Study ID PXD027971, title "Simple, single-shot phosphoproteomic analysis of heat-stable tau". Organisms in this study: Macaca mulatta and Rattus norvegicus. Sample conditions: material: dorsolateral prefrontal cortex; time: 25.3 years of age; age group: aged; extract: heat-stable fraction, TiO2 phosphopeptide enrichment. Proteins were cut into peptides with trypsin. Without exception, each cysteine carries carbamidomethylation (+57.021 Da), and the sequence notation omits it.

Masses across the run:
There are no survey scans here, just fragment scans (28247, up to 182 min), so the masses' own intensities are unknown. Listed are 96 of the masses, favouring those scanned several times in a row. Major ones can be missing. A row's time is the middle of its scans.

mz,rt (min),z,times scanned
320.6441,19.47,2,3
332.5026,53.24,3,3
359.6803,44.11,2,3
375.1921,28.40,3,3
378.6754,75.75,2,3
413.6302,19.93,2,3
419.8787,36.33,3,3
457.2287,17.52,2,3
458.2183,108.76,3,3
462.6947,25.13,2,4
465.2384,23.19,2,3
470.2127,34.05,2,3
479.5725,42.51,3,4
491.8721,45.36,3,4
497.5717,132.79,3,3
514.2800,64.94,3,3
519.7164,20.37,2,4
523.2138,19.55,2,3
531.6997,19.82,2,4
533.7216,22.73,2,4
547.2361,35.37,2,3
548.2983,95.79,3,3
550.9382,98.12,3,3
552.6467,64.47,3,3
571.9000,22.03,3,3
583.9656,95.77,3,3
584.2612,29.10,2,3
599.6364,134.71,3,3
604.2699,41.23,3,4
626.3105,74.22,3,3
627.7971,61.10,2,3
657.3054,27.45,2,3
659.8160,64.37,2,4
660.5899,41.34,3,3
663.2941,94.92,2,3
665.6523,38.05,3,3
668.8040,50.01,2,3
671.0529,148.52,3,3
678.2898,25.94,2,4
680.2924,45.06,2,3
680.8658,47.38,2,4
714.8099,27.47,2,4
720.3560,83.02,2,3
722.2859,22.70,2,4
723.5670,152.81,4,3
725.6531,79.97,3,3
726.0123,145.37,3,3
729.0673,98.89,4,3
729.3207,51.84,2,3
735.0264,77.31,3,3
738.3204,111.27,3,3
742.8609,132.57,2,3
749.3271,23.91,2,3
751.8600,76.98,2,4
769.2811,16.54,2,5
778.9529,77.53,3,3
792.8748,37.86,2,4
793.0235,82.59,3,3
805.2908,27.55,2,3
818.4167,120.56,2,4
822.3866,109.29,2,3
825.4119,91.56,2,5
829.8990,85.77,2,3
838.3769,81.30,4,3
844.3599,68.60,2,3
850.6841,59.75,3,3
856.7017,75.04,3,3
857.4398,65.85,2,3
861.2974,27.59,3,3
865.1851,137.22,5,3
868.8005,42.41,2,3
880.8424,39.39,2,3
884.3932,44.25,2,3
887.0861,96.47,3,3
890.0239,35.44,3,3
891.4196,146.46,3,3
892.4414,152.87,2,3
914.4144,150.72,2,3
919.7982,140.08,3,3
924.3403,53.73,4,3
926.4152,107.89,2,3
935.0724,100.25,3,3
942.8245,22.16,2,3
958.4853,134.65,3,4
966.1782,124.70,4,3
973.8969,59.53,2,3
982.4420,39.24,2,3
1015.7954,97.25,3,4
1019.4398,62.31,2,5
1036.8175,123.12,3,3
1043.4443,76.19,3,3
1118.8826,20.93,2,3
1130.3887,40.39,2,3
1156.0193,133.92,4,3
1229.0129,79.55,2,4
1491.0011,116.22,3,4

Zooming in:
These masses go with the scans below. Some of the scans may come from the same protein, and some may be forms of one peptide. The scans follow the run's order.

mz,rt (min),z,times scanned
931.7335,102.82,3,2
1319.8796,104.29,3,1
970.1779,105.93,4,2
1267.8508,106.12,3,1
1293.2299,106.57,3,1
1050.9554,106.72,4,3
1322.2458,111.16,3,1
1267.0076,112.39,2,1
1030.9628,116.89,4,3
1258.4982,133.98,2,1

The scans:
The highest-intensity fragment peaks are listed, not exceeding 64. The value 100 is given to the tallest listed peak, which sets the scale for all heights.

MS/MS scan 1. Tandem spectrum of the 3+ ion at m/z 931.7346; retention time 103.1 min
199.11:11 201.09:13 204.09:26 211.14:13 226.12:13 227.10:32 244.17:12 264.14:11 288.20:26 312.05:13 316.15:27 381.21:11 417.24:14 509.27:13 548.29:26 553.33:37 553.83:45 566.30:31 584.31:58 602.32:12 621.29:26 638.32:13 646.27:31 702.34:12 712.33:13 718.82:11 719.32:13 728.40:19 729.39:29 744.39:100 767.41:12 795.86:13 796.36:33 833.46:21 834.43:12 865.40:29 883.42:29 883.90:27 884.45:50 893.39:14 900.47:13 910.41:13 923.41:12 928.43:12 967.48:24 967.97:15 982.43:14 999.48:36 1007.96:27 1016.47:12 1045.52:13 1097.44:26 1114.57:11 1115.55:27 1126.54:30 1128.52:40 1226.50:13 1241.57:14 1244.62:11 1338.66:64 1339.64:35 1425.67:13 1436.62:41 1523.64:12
Peptide: ERSKT(+79.97)PPSNLS(+79.97)PIEDAS(+79.97)PTEELR
Certainty: 0.35
Other possibilities: ERSKTPPS(+79.97)NLS(+79.97)PIEDAS(+79.97)PTEELR (confidence 0.25); ERS(+79.97)KTPPSNLS(+79.97)PIEDAS(+79.97)PTEELR (confidence 0.20)
Fragment assignments, assuming the first: y2 at 288.20; y3 at 417.24; b5-H3PO4 at 584.31; y12(2+) at 718.82; y12(2+)+i at 719.32; y6 at 744.39; y8-H3PO4 at 884.45; y7-H2O at 893.39; y16-H3PO4(2+) at 910.41; y8 at 982.43; y9-H3PO4 at 999.48; y9 at 1097.44; y10-H3PO4 at 1128.52; y10 at 1226.50; y12-H3PO4 at 1338.66; y12 at 1436.62

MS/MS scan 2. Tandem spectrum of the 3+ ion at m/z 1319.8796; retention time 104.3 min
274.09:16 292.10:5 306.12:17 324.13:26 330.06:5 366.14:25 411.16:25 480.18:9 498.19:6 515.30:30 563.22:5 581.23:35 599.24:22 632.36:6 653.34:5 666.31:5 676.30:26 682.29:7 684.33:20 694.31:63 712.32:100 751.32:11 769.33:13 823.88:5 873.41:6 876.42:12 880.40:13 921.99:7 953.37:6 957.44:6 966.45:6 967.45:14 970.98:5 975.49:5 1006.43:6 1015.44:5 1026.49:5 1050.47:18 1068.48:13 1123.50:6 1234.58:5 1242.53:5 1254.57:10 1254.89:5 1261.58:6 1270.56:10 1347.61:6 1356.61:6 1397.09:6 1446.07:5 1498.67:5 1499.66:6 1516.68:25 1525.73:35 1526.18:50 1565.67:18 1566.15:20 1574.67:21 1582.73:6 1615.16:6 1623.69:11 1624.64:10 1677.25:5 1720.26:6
Peptide: GEHSSTLPASTPSYTSGTS(+79.97)PTSLSSLEEDSDSS(+79.97)PSRR
Certainty: 0.65
Other possibilities: GEHSSTLPASTPSYTS(+79.97)GTSPTSLSSLEEDSDSS(+79.97)PSRR (confidence 0.05); GEHSSTLPAST(+79.97)PSYTSGTSPTSLSSLEEDSDSS(+79.97)PSRR (confidence 0.05)
Fragment assignments, assuming the first: b3-H2O at 306.12; b3 at 324.13; b4 at 411.16; b5-H2O at 480.18; b5 at 498.19; y4 at 515.30; b6-H2O at 581.23; b6 at 599.24; y5 at 682.29; a7 at 684.33; b7-H2O at 694.31; b7 at 712.32; y6-H2O at 751.32; y6 at 769.33; y15-H3PO4(2+) at 823.88; y8-H3PO4 at 873.41; b9 at 880.40; y8-H2O at 953.37; y18-H3PO4(2+) at 966.45; b10 at 967.45; y18-H2O(2+) at 1006.43; y18(2+) at 1015.44; b11-H2O at 1050.47; b11 at 1068.48; b13-H2O at 1234.58; b15-H2O at 1498.67; b15-H2O+i at 1499.66; b15 at 1516.68; y29-H2O(2+) at 1566.15; y30-H3PO4(2+) at 1574.67; y30-NH3(2+) at 1615.16; y30(2+) at 1623.69

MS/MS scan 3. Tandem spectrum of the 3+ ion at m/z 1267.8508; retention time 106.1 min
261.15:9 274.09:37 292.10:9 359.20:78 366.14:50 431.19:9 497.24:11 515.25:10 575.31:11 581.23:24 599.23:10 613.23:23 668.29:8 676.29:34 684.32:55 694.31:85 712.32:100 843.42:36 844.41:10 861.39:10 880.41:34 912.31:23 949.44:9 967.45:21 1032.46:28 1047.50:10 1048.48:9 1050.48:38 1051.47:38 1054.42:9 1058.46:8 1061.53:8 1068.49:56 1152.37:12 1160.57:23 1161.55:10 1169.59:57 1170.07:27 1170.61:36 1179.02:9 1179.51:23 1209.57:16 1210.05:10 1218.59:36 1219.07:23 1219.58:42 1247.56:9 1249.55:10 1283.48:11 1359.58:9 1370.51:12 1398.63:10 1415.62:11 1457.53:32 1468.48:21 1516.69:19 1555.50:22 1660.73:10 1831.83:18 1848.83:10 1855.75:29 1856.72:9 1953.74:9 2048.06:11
Peptide: GEHSSTLPASTPSYTSGTSPTSLSSLEEDS(+79.97)DS(+79.97)SPSR
Certainty: 0.85
Other possibilities: none
Fragment assignments: y3 at 359.20; y5-H3PO4 at 515.25; b6-H2O at 581.23; b6 at 599.23; y5 at 613.23; b7-H2O at 694.31; b7 at 712.32; b9 at 880.41; y8-H3PO4 at 912.31; b10-H2O at 949.44; b10 at 967.45; b11-H2O at 1050.48; b11-H2O+i at 1051.47; b22-H2O(2+) at 1058.46; b11 at 1068.49; y11-H3PO4 at 1283.48; y12-H3PO4 at 1370.51; b14 at 1415.62; y13-H3PO4 at 1457.53; y12 at 1468.48; b15 at 1516.69; y13 at 1555.50; b17 at 1660.73; b19 at 1848.83; y17-H3PO4 at 1855.75; y17 at 1953.74

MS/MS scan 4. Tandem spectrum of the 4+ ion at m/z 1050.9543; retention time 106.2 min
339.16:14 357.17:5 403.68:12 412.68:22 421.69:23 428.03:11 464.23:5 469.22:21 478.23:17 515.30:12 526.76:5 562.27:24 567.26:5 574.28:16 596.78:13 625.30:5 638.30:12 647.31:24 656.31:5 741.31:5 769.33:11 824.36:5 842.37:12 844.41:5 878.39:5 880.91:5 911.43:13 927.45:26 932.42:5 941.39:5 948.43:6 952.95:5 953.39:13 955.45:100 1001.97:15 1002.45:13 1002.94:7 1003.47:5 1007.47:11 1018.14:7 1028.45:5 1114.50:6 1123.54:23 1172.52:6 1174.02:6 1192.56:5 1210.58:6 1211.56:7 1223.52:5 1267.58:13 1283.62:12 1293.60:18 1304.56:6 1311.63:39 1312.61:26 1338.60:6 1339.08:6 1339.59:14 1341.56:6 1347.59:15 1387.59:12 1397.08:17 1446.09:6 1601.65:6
Peptide: SRGEHSSTLPASTPSYTSGTS(+79.97)PTSLSSLEEDSDSS(+79.97)PSRR
Certainty: 0.25
Other possibilities: SRGEHSSTLPASTPS(+79.97)YTSGTSPTSLSSLEEDSDSS(+79.97)PSRR (confidence 0.10); SRGEHSSTLPASTPSYTS(+79.97)GTSPTSLSSLEEDSDSS(+79.97)PSRR (confidence 0.10); SRGEHSSTLPASTPSYTSGTSPTSLSSLEEDS(+79.97)DSS(+79.97)PSRR (confidence 0.05)
Fragment assignments, assuming the first: internal PAST at 357.17; b8-H2O(2+) at 412.68; b8(2+) at 421.69; b9-H2O(2+) at 469.22; b9(2+) at 478.23; y4 at 515.30; b10(2+) at 526.76; b11(2+) at 562.27; b5 at 567.26; b12-H2O(2+) at 596.78; b13-H2O(2+) at 647.31; b13(2+) at 656.31; y6 at 769.33; b8-H2O at 824.36; b8 at 842.37; a9 at 927.45; b9 at 955.45; b11 at 1123.54; b12-H2O at 1192.56; b12 at 1210.58; a13 at 1283.62; b13-H2O at 1293.60; b13 at 1311.63

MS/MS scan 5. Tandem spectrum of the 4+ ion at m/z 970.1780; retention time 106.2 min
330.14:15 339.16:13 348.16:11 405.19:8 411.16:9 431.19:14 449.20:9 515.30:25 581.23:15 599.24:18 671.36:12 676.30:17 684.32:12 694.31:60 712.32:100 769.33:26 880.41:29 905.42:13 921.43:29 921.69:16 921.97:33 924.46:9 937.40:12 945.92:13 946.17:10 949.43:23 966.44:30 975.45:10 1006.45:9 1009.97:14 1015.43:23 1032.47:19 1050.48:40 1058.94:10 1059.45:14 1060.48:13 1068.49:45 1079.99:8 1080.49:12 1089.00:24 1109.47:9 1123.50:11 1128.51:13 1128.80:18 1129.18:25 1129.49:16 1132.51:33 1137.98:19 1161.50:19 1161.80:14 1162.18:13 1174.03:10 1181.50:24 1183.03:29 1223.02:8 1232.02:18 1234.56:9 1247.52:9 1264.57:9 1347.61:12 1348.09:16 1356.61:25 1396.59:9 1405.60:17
Peptide: GEHSSTLPASTPSYTSGTSPTSLSSLEEDSDSS(+79.97)PSRR
Certainty: 0.30
Other possibilities: GEHSSTLPASTPSYTSGTSPTS(+79.97)LSSLEEDSDSSPSRR (confidence 0.15); GEHSSTLPASTPSYTSGTSPTSLS(+79.97)SLEEDSDSSPSRR (confidence 0.15); GEHSSTLPASTPSYTSGTSPTSLSS(+79.97)LEEDSDSSPSRR (confidence 0.10)
Fragment assignments, assuming the first: internal PSY-H2O at 330.14; internal PSY at 348.16; b8(2+) at 405.19; b4 at 411.16; internal TPSY at 449.20; y4 at 515.30; b6-H2O at 581.23; b6 at 599.24; y6-H3PO4 at 671.36; a7 at 684.32; b7-H2O at 694.31; b7 at 712.32; y6 at 769.33; b9 at 880.41; y26(3+) at 937.40; b10-H2O at 949.43; y18-H3PO4(2+) at 966.44; y19-H3PO4(2+) at 1009.97; y18(2+) at 1015.43; b11-H2O at 1050.48; y19(2+) at 1058.94; y19(2+)+i at 1059.45; y20-H3PO4(2+) at 1060.48; b11 at 1068.49; y21-H3PO4(2+) at 1089.00; y20(2+) at 1109.47; y22-H3PO4(2+) at 1132.51; y21(2+) at 1137.98; y22(2+) at 1181.50; y23-H3PO4(2+) at 1183.03; y23-H2O(2+) at 1223.02; y23(2+) at 1232.02; b13-H2O at 1234.56; y24-H3PO4(2+) at 1264.57; y26-H3PO4(2+) at 1356.61; y26-H2O(2+) at 1396.59; y26(2+) at 1405.60

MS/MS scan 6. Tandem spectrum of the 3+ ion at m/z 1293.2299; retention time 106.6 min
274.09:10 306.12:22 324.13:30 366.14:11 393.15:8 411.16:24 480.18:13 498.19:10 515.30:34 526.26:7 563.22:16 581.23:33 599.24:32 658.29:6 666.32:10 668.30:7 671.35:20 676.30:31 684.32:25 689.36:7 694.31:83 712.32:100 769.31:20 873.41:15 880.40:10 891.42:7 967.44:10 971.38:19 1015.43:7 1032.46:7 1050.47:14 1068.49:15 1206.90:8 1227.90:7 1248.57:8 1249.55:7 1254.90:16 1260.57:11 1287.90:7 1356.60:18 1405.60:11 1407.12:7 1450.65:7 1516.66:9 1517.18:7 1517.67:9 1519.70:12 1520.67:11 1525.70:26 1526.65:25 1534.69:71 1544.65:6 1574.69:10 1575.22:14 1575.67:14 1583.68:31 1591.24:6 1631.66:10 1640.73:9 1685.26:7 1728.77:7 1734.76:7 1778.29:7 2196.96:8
Compared with scan 3, this peptide measures about 76.14 Da heavier. Shared peaks include scan 3's b6, b7, b9, b10, b11 and b15. Shifted by that mass: scan 3's y13 to 1631.66 (y14 here).
Peptide: GEHSSTLPASTPSYTSGTSPTSLSSLEEDSDSS(+79.97)PSRR
Certainty: 0.60
Other possibilities: GEHSSTLPASTPSYTSGTSPTSLSSLEEDS(+79.97)DSSPSRR (confidence 0.10); GEHSSTLPASTPSYTSGTSPTSLSSLEEDSDS(+79.97)SPSRR (confidence 0.05)
Fragment assignments, assuming the first: b3-H2O at 306.12; b3 at 324.13; b4-H2O at 393.15; b4 at 411.16; b5-H2O at 480.18; b5 at 498.19; y4 at 515.30; b6-H2O at 581.23; b6 at 599.24; y6-H3PO4 at 671.35; a7 at 684.32; b7-H2O at 694.31; b7 at 712.32; y8-H3PO4 at 873.41; b9 at 880.40; b10 at 967.44; y8 at 971.38; y18(2+) at 1015.43; b11-H2O at 1050.47; b11 at 1068.49; precursor-H3PO4(3+) at 1260.57; y26-H3PO4(2+) at 1356.60; y26(2+) at 1405.60; y27-H3PO4(2+) at 1407.12; y28-H3PO4(2+) at 1450.65; b15 at 1516.66; b15+i at 1517.67; y29-NH3(2+) at 1526.65; y30-H3PO4(2+) at 1534.69; y30-H2O(2+) at 1574.69; y30(2+) at 1583.68; y31-H3PO4(2+) at 1591.24; y14 at 1631.66; y33-H3PO4(2+) at 1685.26; y34-H3PO4(2+) at 1728.77

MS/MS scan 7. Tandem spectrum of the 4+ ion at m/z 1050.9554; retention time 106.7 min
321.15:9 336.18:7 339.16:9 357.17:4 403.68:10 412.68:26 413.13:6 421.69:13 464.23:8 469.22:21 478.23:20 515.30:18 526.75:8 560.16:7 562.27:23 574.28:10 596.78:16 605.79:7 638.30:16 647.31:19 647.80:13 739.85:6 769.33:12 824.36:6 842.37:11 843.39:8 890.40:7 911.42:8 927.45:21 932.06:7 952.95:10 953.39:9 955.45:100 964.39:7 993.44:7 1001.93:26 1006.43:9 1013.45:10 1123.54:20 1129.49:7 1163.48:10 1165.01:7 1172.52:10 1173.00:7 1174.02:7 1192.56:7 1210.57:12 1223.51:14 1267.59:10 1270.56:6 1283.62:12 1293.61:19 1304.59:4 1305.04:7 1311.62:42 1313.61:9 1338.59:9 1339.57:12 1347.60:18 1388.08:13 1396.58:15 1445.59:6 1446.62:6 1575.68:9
Peptide: SRGEHSSTLPASTPSYTSGTSPT(+79.97)SLSSLEEDSDSS(+79.97)PSRR
Certainty: 0.25
Other possibilities: SRGEHSSTLPASTPSYTSGTS(+79.97)PTSLSSLEEDSDS(+79.97)SPSRR (confidence 0.10); SRGEHSSTLPASTPSYTSGTSPTSLSSLEEDS(+79.97)DS(+79.97)SPSRR (confidence 0.10); SRGEHSSTLPASTPSYTSGTSPTSLS(+79.97)SLEEDSDS(+79.97)SPSRR (confidence 0.10)
Fragment assignments, assuming the first: y6-H3PO4(2+) at 336.18; internal PAST at 357.17; b8-H2O(2+) at 412.68; b8(2+) at 421.69; b9-H2O(2+) at 469.22; b9(2+) at 478.23; y4 at 515.30; b10(2+) at 526.75; b11(2+) at 562.27; b12-H2O(2+) at 596.78; b12(2+) at 605.79; b13-H2O(2+) at 647.31; b13-NH3(2+) at 647.80; b15-NH3(2+) at 739.85; y6 at 769.33; b8-H2O at 824.36; b8 at 842.37; a9 at 927.45; y8-H2O at 953.39; b9 at 955.45; y18-H3PO4(2+) at 1006.43; b11 at 1123.54; b12-H2O at 1192.56; b12 at 1210.57; a13 at 1283.62; b13-H2O at 1293.61; b13 at 1311.62; y26-H3PO4(2+) at 1396.58; y26(2+) at 1445.59; y13-H3PO4 at 1446.62

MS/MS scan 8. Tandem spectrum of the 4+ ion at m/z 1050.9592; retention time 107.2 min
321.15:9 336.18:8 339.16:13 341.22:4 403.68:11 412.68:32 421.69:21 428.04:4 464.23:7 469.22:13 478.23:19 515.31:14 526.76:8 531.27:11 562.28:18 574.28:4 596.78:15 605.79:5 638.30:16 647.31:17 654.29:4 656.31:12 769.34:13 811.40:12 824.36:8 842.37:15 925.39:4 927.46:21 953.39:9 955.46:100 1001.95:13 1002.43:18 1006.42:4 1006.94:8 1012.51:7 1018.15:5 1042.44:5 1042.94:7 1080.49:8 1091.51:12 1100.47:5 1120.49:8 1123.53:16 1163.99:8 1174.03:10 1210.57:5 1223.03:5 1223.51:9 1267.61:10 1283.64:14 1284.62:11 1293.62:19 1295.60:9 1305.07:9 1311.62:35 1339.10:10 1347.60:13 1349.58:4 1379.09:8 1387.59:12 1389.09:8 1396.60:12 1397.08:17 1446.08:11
Peptide: SRGEHSSTLPASTPSYTSGTS(+79.97)PTSLSSLEEDSDS(+79.97)SPSRR
Certainty: 0.15
Other possibilities: SRGEHSSTLPASTPSYTSGT(+79.97)SPTSLSSLEEDSDS(+79.97)SPSRR (confidence 0.10); SRGEHSSTLPASTPSYTSGTSPTS(+79.97)LSSLEEDSDS(+79.97)SPSRR (confidence 0.10); SRGEHSSTLPASTPSYTSGTSPTSLSSLEEDS(+79.97)DS(+79.97)SPSRR (confidence 0.10)
Fragment assignments, assuming the first: y6-H3PO4(2+) at 336.18; b8-H2O(2+) at 412.68; b8(2+) at 421.69; b9-H2O(2+) at 469.22; b9(2+) at 478.23; y4 at 515.31; b10(2+) at 526.76; b11(2+) at 562.28; b12-H2O(2+) at 596.78; b12(2+) at 605.79; b13-H2O(2+) at 647.31; b6 at 654.29; b13(2+) at 656.31; y6 at 769.34; b8-H2O at 824.36; b8 at 842.37; a9 at 927.46; b9 at 955.46; y18-H2O(2+) at 1006.42; y20-H3PO4(2+) at 1100.47; y31(3+) at 1120.49; b11 at 1123.53; b12 at 1210.57; y23-H3PO4(2+) at 1223.03; a13 at 1283.64; b13-H2O at 1293.62; b13 at 1311.62; y26-H3PO4(2+) at 1396.60

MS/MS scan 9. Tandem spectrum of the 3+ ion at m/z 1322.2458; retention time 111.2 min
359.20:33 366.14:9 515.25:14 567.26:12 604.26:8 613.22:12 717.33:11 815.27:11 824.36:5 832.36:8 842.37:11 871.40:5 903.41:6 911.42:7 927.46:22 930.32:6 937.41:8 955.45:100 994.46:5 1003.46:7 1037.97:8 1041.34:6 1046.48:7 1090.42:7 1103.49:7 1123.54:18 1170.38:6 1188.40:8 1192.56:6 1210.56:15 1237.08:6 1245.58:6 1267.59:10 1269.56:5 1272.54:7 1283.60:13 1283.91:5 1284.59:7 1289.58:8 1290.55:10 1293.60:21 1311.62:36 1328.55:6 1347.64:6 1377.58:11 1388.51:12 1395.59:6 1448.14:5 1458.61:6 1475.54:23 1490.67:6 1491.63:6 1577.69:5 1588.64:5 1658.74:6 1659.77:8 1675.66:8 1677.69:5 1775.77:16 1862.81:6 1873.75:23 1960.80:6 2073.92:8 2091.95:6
Peptide: SRGEHSSTLPASTPSYTSGTSPTSLSSLEEDSDSS(+79.97)PSR
Certainty: 0.75
Other possibilities: SRGEHSSTLPASTPSYTSGTSPTSLSSLEEDSDS(+79.97)SPSR (confidence 0.10)
Fragment assignments, assuming the first: y3 at 359.20; y5-H3PO4 at 515.25; b5 at 567.26; y5 at 613.22; y7 at 815.27; b8-H2O at 824.36; b8 at 842.37; b17-H2O(2+) at 871.40; a9 at 927.46; y8 at 930.32; b9 at 955.45; b20-NH3(2+) at 994.46; b21-NH3(2+) at 1037.97; y9-H2O at 1041.34; b21(2+) at 1046.48; y10-H3PO4 at 1090.42; b11 at 1123.54; y10-H2O at 1170.38; y10 at 1188.40; b12-H2O at 1192.56; b12 at 1210.56; b25-NH3(2+) at 1237.08; b25(2+) at 1245.58; precursor-H3PO4(3+) at 1289.58; y12-H3PO4 at 1290.55; b13-H2O at 1293.60; b13 at 1311.62; y13-H3PO4 at 1377.58; y12 at 1388.51; y13 at 1475.54; y14-H3PO4 at 1490.67; y15-H3PO4 at 1577.69; y14 at 1588.64; b16 at 1658.74; y15 at 1675.66; y17-H3PO4 at 1775.77; y18-H3PO4 at 1862.81; y17 at 1873.75; y18 at 1960.80; b21-H2O at 2073.92; b21 at 2091.95

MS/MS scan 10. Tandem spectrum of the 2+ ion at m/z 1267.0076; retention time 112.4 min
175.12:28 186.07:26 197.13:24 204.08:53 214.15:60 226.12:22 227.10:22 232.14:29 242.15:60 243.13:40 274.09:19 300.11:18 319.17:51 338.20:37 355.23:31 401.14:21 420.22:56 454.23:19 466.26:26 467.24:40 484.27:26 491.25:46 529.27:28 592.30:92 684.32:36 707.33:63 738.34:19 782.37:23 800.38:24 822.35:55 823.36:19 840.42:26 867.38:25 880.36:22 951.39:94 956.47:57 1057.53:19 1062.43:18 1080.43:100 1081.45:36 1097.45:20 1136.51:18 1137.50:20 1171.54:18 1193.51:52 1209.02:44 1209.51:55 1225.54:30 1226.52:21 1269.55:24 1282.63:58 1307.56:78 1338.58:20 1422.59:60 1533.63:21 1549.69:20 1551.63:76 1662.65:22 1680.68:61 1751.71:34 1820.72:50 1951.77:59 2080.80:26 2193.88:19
Peptide: QILEMS(+79.97)AEEDNLEEDDTATSGR
Certainty: 0.99
Other possibilities: none
Fragment assignments: y1 at 175.12; a2 at 214.15; y2 at 232.14; b2 at 242.15; internal LE at 243.13; y3 at 319.17; b3-NH3 at 338.20; b3 at 355.23; y4 at 420.22; b4-H2O at 466.26; b4-NH3 at 467.24; b4 at 484.27; y5 at 491.25; y6 at 592.30; y7 at 707.33; y8 at 822.35; y9 at 951.39; y10-H2O at 1062.43; y10 at 1080.43; y20-H3PO4(2+) at 1097.45; y11 at 1193.51; y12 at 1307.56; y13 at 1422.59; y14-H2O at 1533.63; y14 at 1551.63; y15-H2O at 1662.65; y15 at 1680.68; y16 at 1751.71; y17-H3PO4 at 1820.72; y18-H3PO4 at 1951.77; y19-H3PO4 at 2080.80; y20-H3PO4 at 2193.88

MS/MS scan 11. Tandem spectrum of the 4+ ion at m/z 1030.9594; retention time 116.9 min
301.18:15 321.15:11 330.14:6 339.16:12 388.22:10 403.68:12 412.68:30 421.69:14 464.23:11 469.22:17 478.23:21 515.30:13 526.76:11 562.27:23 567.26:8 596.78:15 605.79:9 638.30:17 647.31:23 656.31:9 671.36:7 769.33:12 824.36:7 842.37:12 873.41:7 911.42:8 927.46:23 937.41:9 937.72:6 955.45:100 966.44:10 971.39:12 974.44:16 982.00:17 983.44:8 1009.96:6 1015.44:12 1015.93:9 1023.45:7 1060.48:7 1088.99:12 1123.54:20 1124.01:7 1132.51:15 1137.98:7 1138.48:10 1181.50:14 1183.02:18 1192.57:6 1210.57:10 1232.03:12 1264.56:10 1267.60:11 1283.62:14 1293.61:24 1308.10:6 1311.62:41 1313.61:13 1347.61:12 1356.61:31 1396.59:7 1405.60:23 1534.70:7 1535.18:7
Peptide: SRGEHSSTLPASTPSYTSGTSPTSLSSLEEDSDSS(+79.97)PSRR
Certainty: 0.75
Other possibilities: SRGEHSSTLPASTPSYTSGTSPTSLSSLEEDSDS(+79.97)SPSRR (confidence 0.10)
Fragment assignments, assuming the first: b8-H2O(2+) at 412.68; b8(2+) at 421.69; b9-H2O(2+) at 469.22; b9(2+) at 478.23; y4 at 515.30; b10(2+) at 526.76; b11(2+) at 562.27; b5 at 567.26; b12-H2O(2+) at 596.78; b12(2+) at 605.79; b13-H2O(2+) at 647.31; b13(2+) at 656.31; y6-H3PO4 at 671.36; y6 at 769.33; b8-H2O at 824.36; b8 at 842.37; y8-H3PO4 at 873.41; a9 at 927.46; b9 at 955.45; y18-H3PO4(2+) at 966.44; y8 at 971.39; y19-H3PO4(2+) at 1009.96; y18(2+) at 1015.44; y20-H3PO4(2+) at 1060.48; y21-H3PO4(2+) at 1088.99; b11 at 1123.54; y22-H3PO4(2+) at 1132.51; y21(2+) at 1137.98; y21(2+)+i at 1138.48; y22(2+) at 1181.50; y23-H3PO4(2+) at 1183.02; b12-H2O at 1192.57; b12 at 1210.57; y23(2+) at 1232.03; y24-H3PO4(2+) at 1264.56; a13 at 1283.62; b13-H2O at 1293.61; y25-H3PO4(2+) at 1308.10; b13 at 1311.62; y26-H3PO4(2+) at 1356.61; y26-H2O(2+) at 1396.59; y26(2+) at 1405.60; y30-H3PO4(2+) at 1534.70

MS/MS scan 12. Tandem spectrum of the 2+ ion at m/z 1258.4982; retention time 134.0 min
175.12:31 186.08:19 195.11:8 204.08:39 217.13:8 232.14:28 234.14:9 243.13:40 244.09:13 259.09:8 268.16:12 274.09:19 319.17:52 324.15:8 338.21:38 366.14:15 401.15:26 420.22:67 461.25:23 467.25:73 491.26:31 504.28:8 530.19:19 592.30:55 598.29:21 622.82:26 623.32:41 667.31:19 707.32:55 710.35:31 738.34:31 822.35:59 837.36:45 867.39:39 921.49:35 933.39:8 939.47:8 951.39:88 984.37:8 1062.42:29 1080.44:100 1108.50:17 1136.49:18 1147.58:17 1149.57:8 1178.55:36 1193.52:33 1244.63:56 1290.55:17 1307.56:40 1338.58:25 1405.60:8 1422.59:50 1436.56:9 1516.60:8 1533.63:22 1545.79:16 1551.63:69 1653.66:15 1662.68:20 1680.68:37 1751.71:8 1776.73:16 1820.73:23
Compared with scan 10, this peptide measures about 17.02 Da lighter. Shared peaks include that scan's y9, y10, y11, y12, y13, y14, y15 and y16. Shifted by that mass: scan 10's b3 to 338.21, b4 to 467.25.
Peptide: (-17.03)-QILEMS(+79.97)AEEDNLEEDDTATSGR
Certainty: 0.90
Other possibilities: none
Fragment assignments: y1 at 175.12; y2 at 232.14; internal LE at 243.13; internal EE at 259.09; y3 at 319.17; b3 at 338.21; y4 at 420.22; b4 at 467.25; y5 at 491.26; y6 at 592.30; b5 at 598.29; b6-H3PO4 at 667.31; y7 at 707.32; b7-H3PO4 at 738.34; y8 at 822.35; b8-H3PO4 at 867.39; y9-H2O at 933.39; y9 at 951.39; y10-H2O at 1062.42; y10 at 1080.44; y11 at 1193.52; y12-NH3 at 1290.55; y12 at 1307.56; b12-H3PO4 at 1338.58; y13 at 1422.59; b12 at 1436.56; y14-H2O at 1533.63; y14 at 1551.63; y15-H2O at 1662.68; y15 at 1680.68; y16 at 1751.71; y17-H3PO4 at 1820.73

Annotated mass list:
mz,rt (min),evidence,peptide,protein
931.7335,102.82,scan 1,ERSKT(+79.97)PPSNLS(+79.97)PIEDAS(+79.97)PTEELR (only a guess),"BSN, if the peptide is right"
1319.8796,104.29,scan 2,GEHSSTLPASTPSYTSGTS(+79.97)PTSLSSLEEDSDSS(+79.97)PSRR (uncertain),"BSN, if the peptide is right"
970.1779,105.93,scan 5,GEHSSTLPASTPSYTSGTSPTSLSSLEEDSDSS(+79.97)PSRR (only a guess),"BSN, if the peptide is right"
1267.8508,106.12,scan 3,GEHSSTLPASTPSYTSGTSPTSLSSLEEDS(+79.97)DS(+79.97)SPSR,BSN
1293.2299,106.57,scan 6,GEHSSTLPASTPSYTSGTSPTSLSSLEEDSDSS(+79.97)PSRR (uncertain),"BSN, if the peptide is right"
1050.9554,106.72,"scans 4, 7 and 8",SRGEHSSTLPASTPSYTSGTS(+79.97)PTSLSSLEEDSDSS(+79.97)PSRR (only a guess),"BSN, if the peptide is right"
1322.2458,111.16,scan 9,SRGEHSSTLPASTPSYTSGTSPTSLSSLEEDSDSS(+79.97)PSR (site uncertain),BSN
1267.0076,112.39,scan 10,QILEMS(+79.97)AEEDNLEEDDTATSGR,BSN
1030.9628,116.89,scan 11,SRGEHSSTLPASTPSYTSGTSPTSLSSLEEDSDSS(+79.97)PSRR (site uncertain),BSN
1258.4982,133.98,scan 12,(-17.03)-QILEMS(+79.97)AEEDNLEEDDTATSGR,BSN

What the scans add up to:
- Scans 3, 9, 10, 11 and 12: 4 peptides of Bassoon presynaptic cytomatrix protein (BSN, F7G7A7). These scans cover residues 626-647 and 755-793 of its 3722 residues. Scans 1, 2, 4, 5, 6, 7 and 8 may belong here too.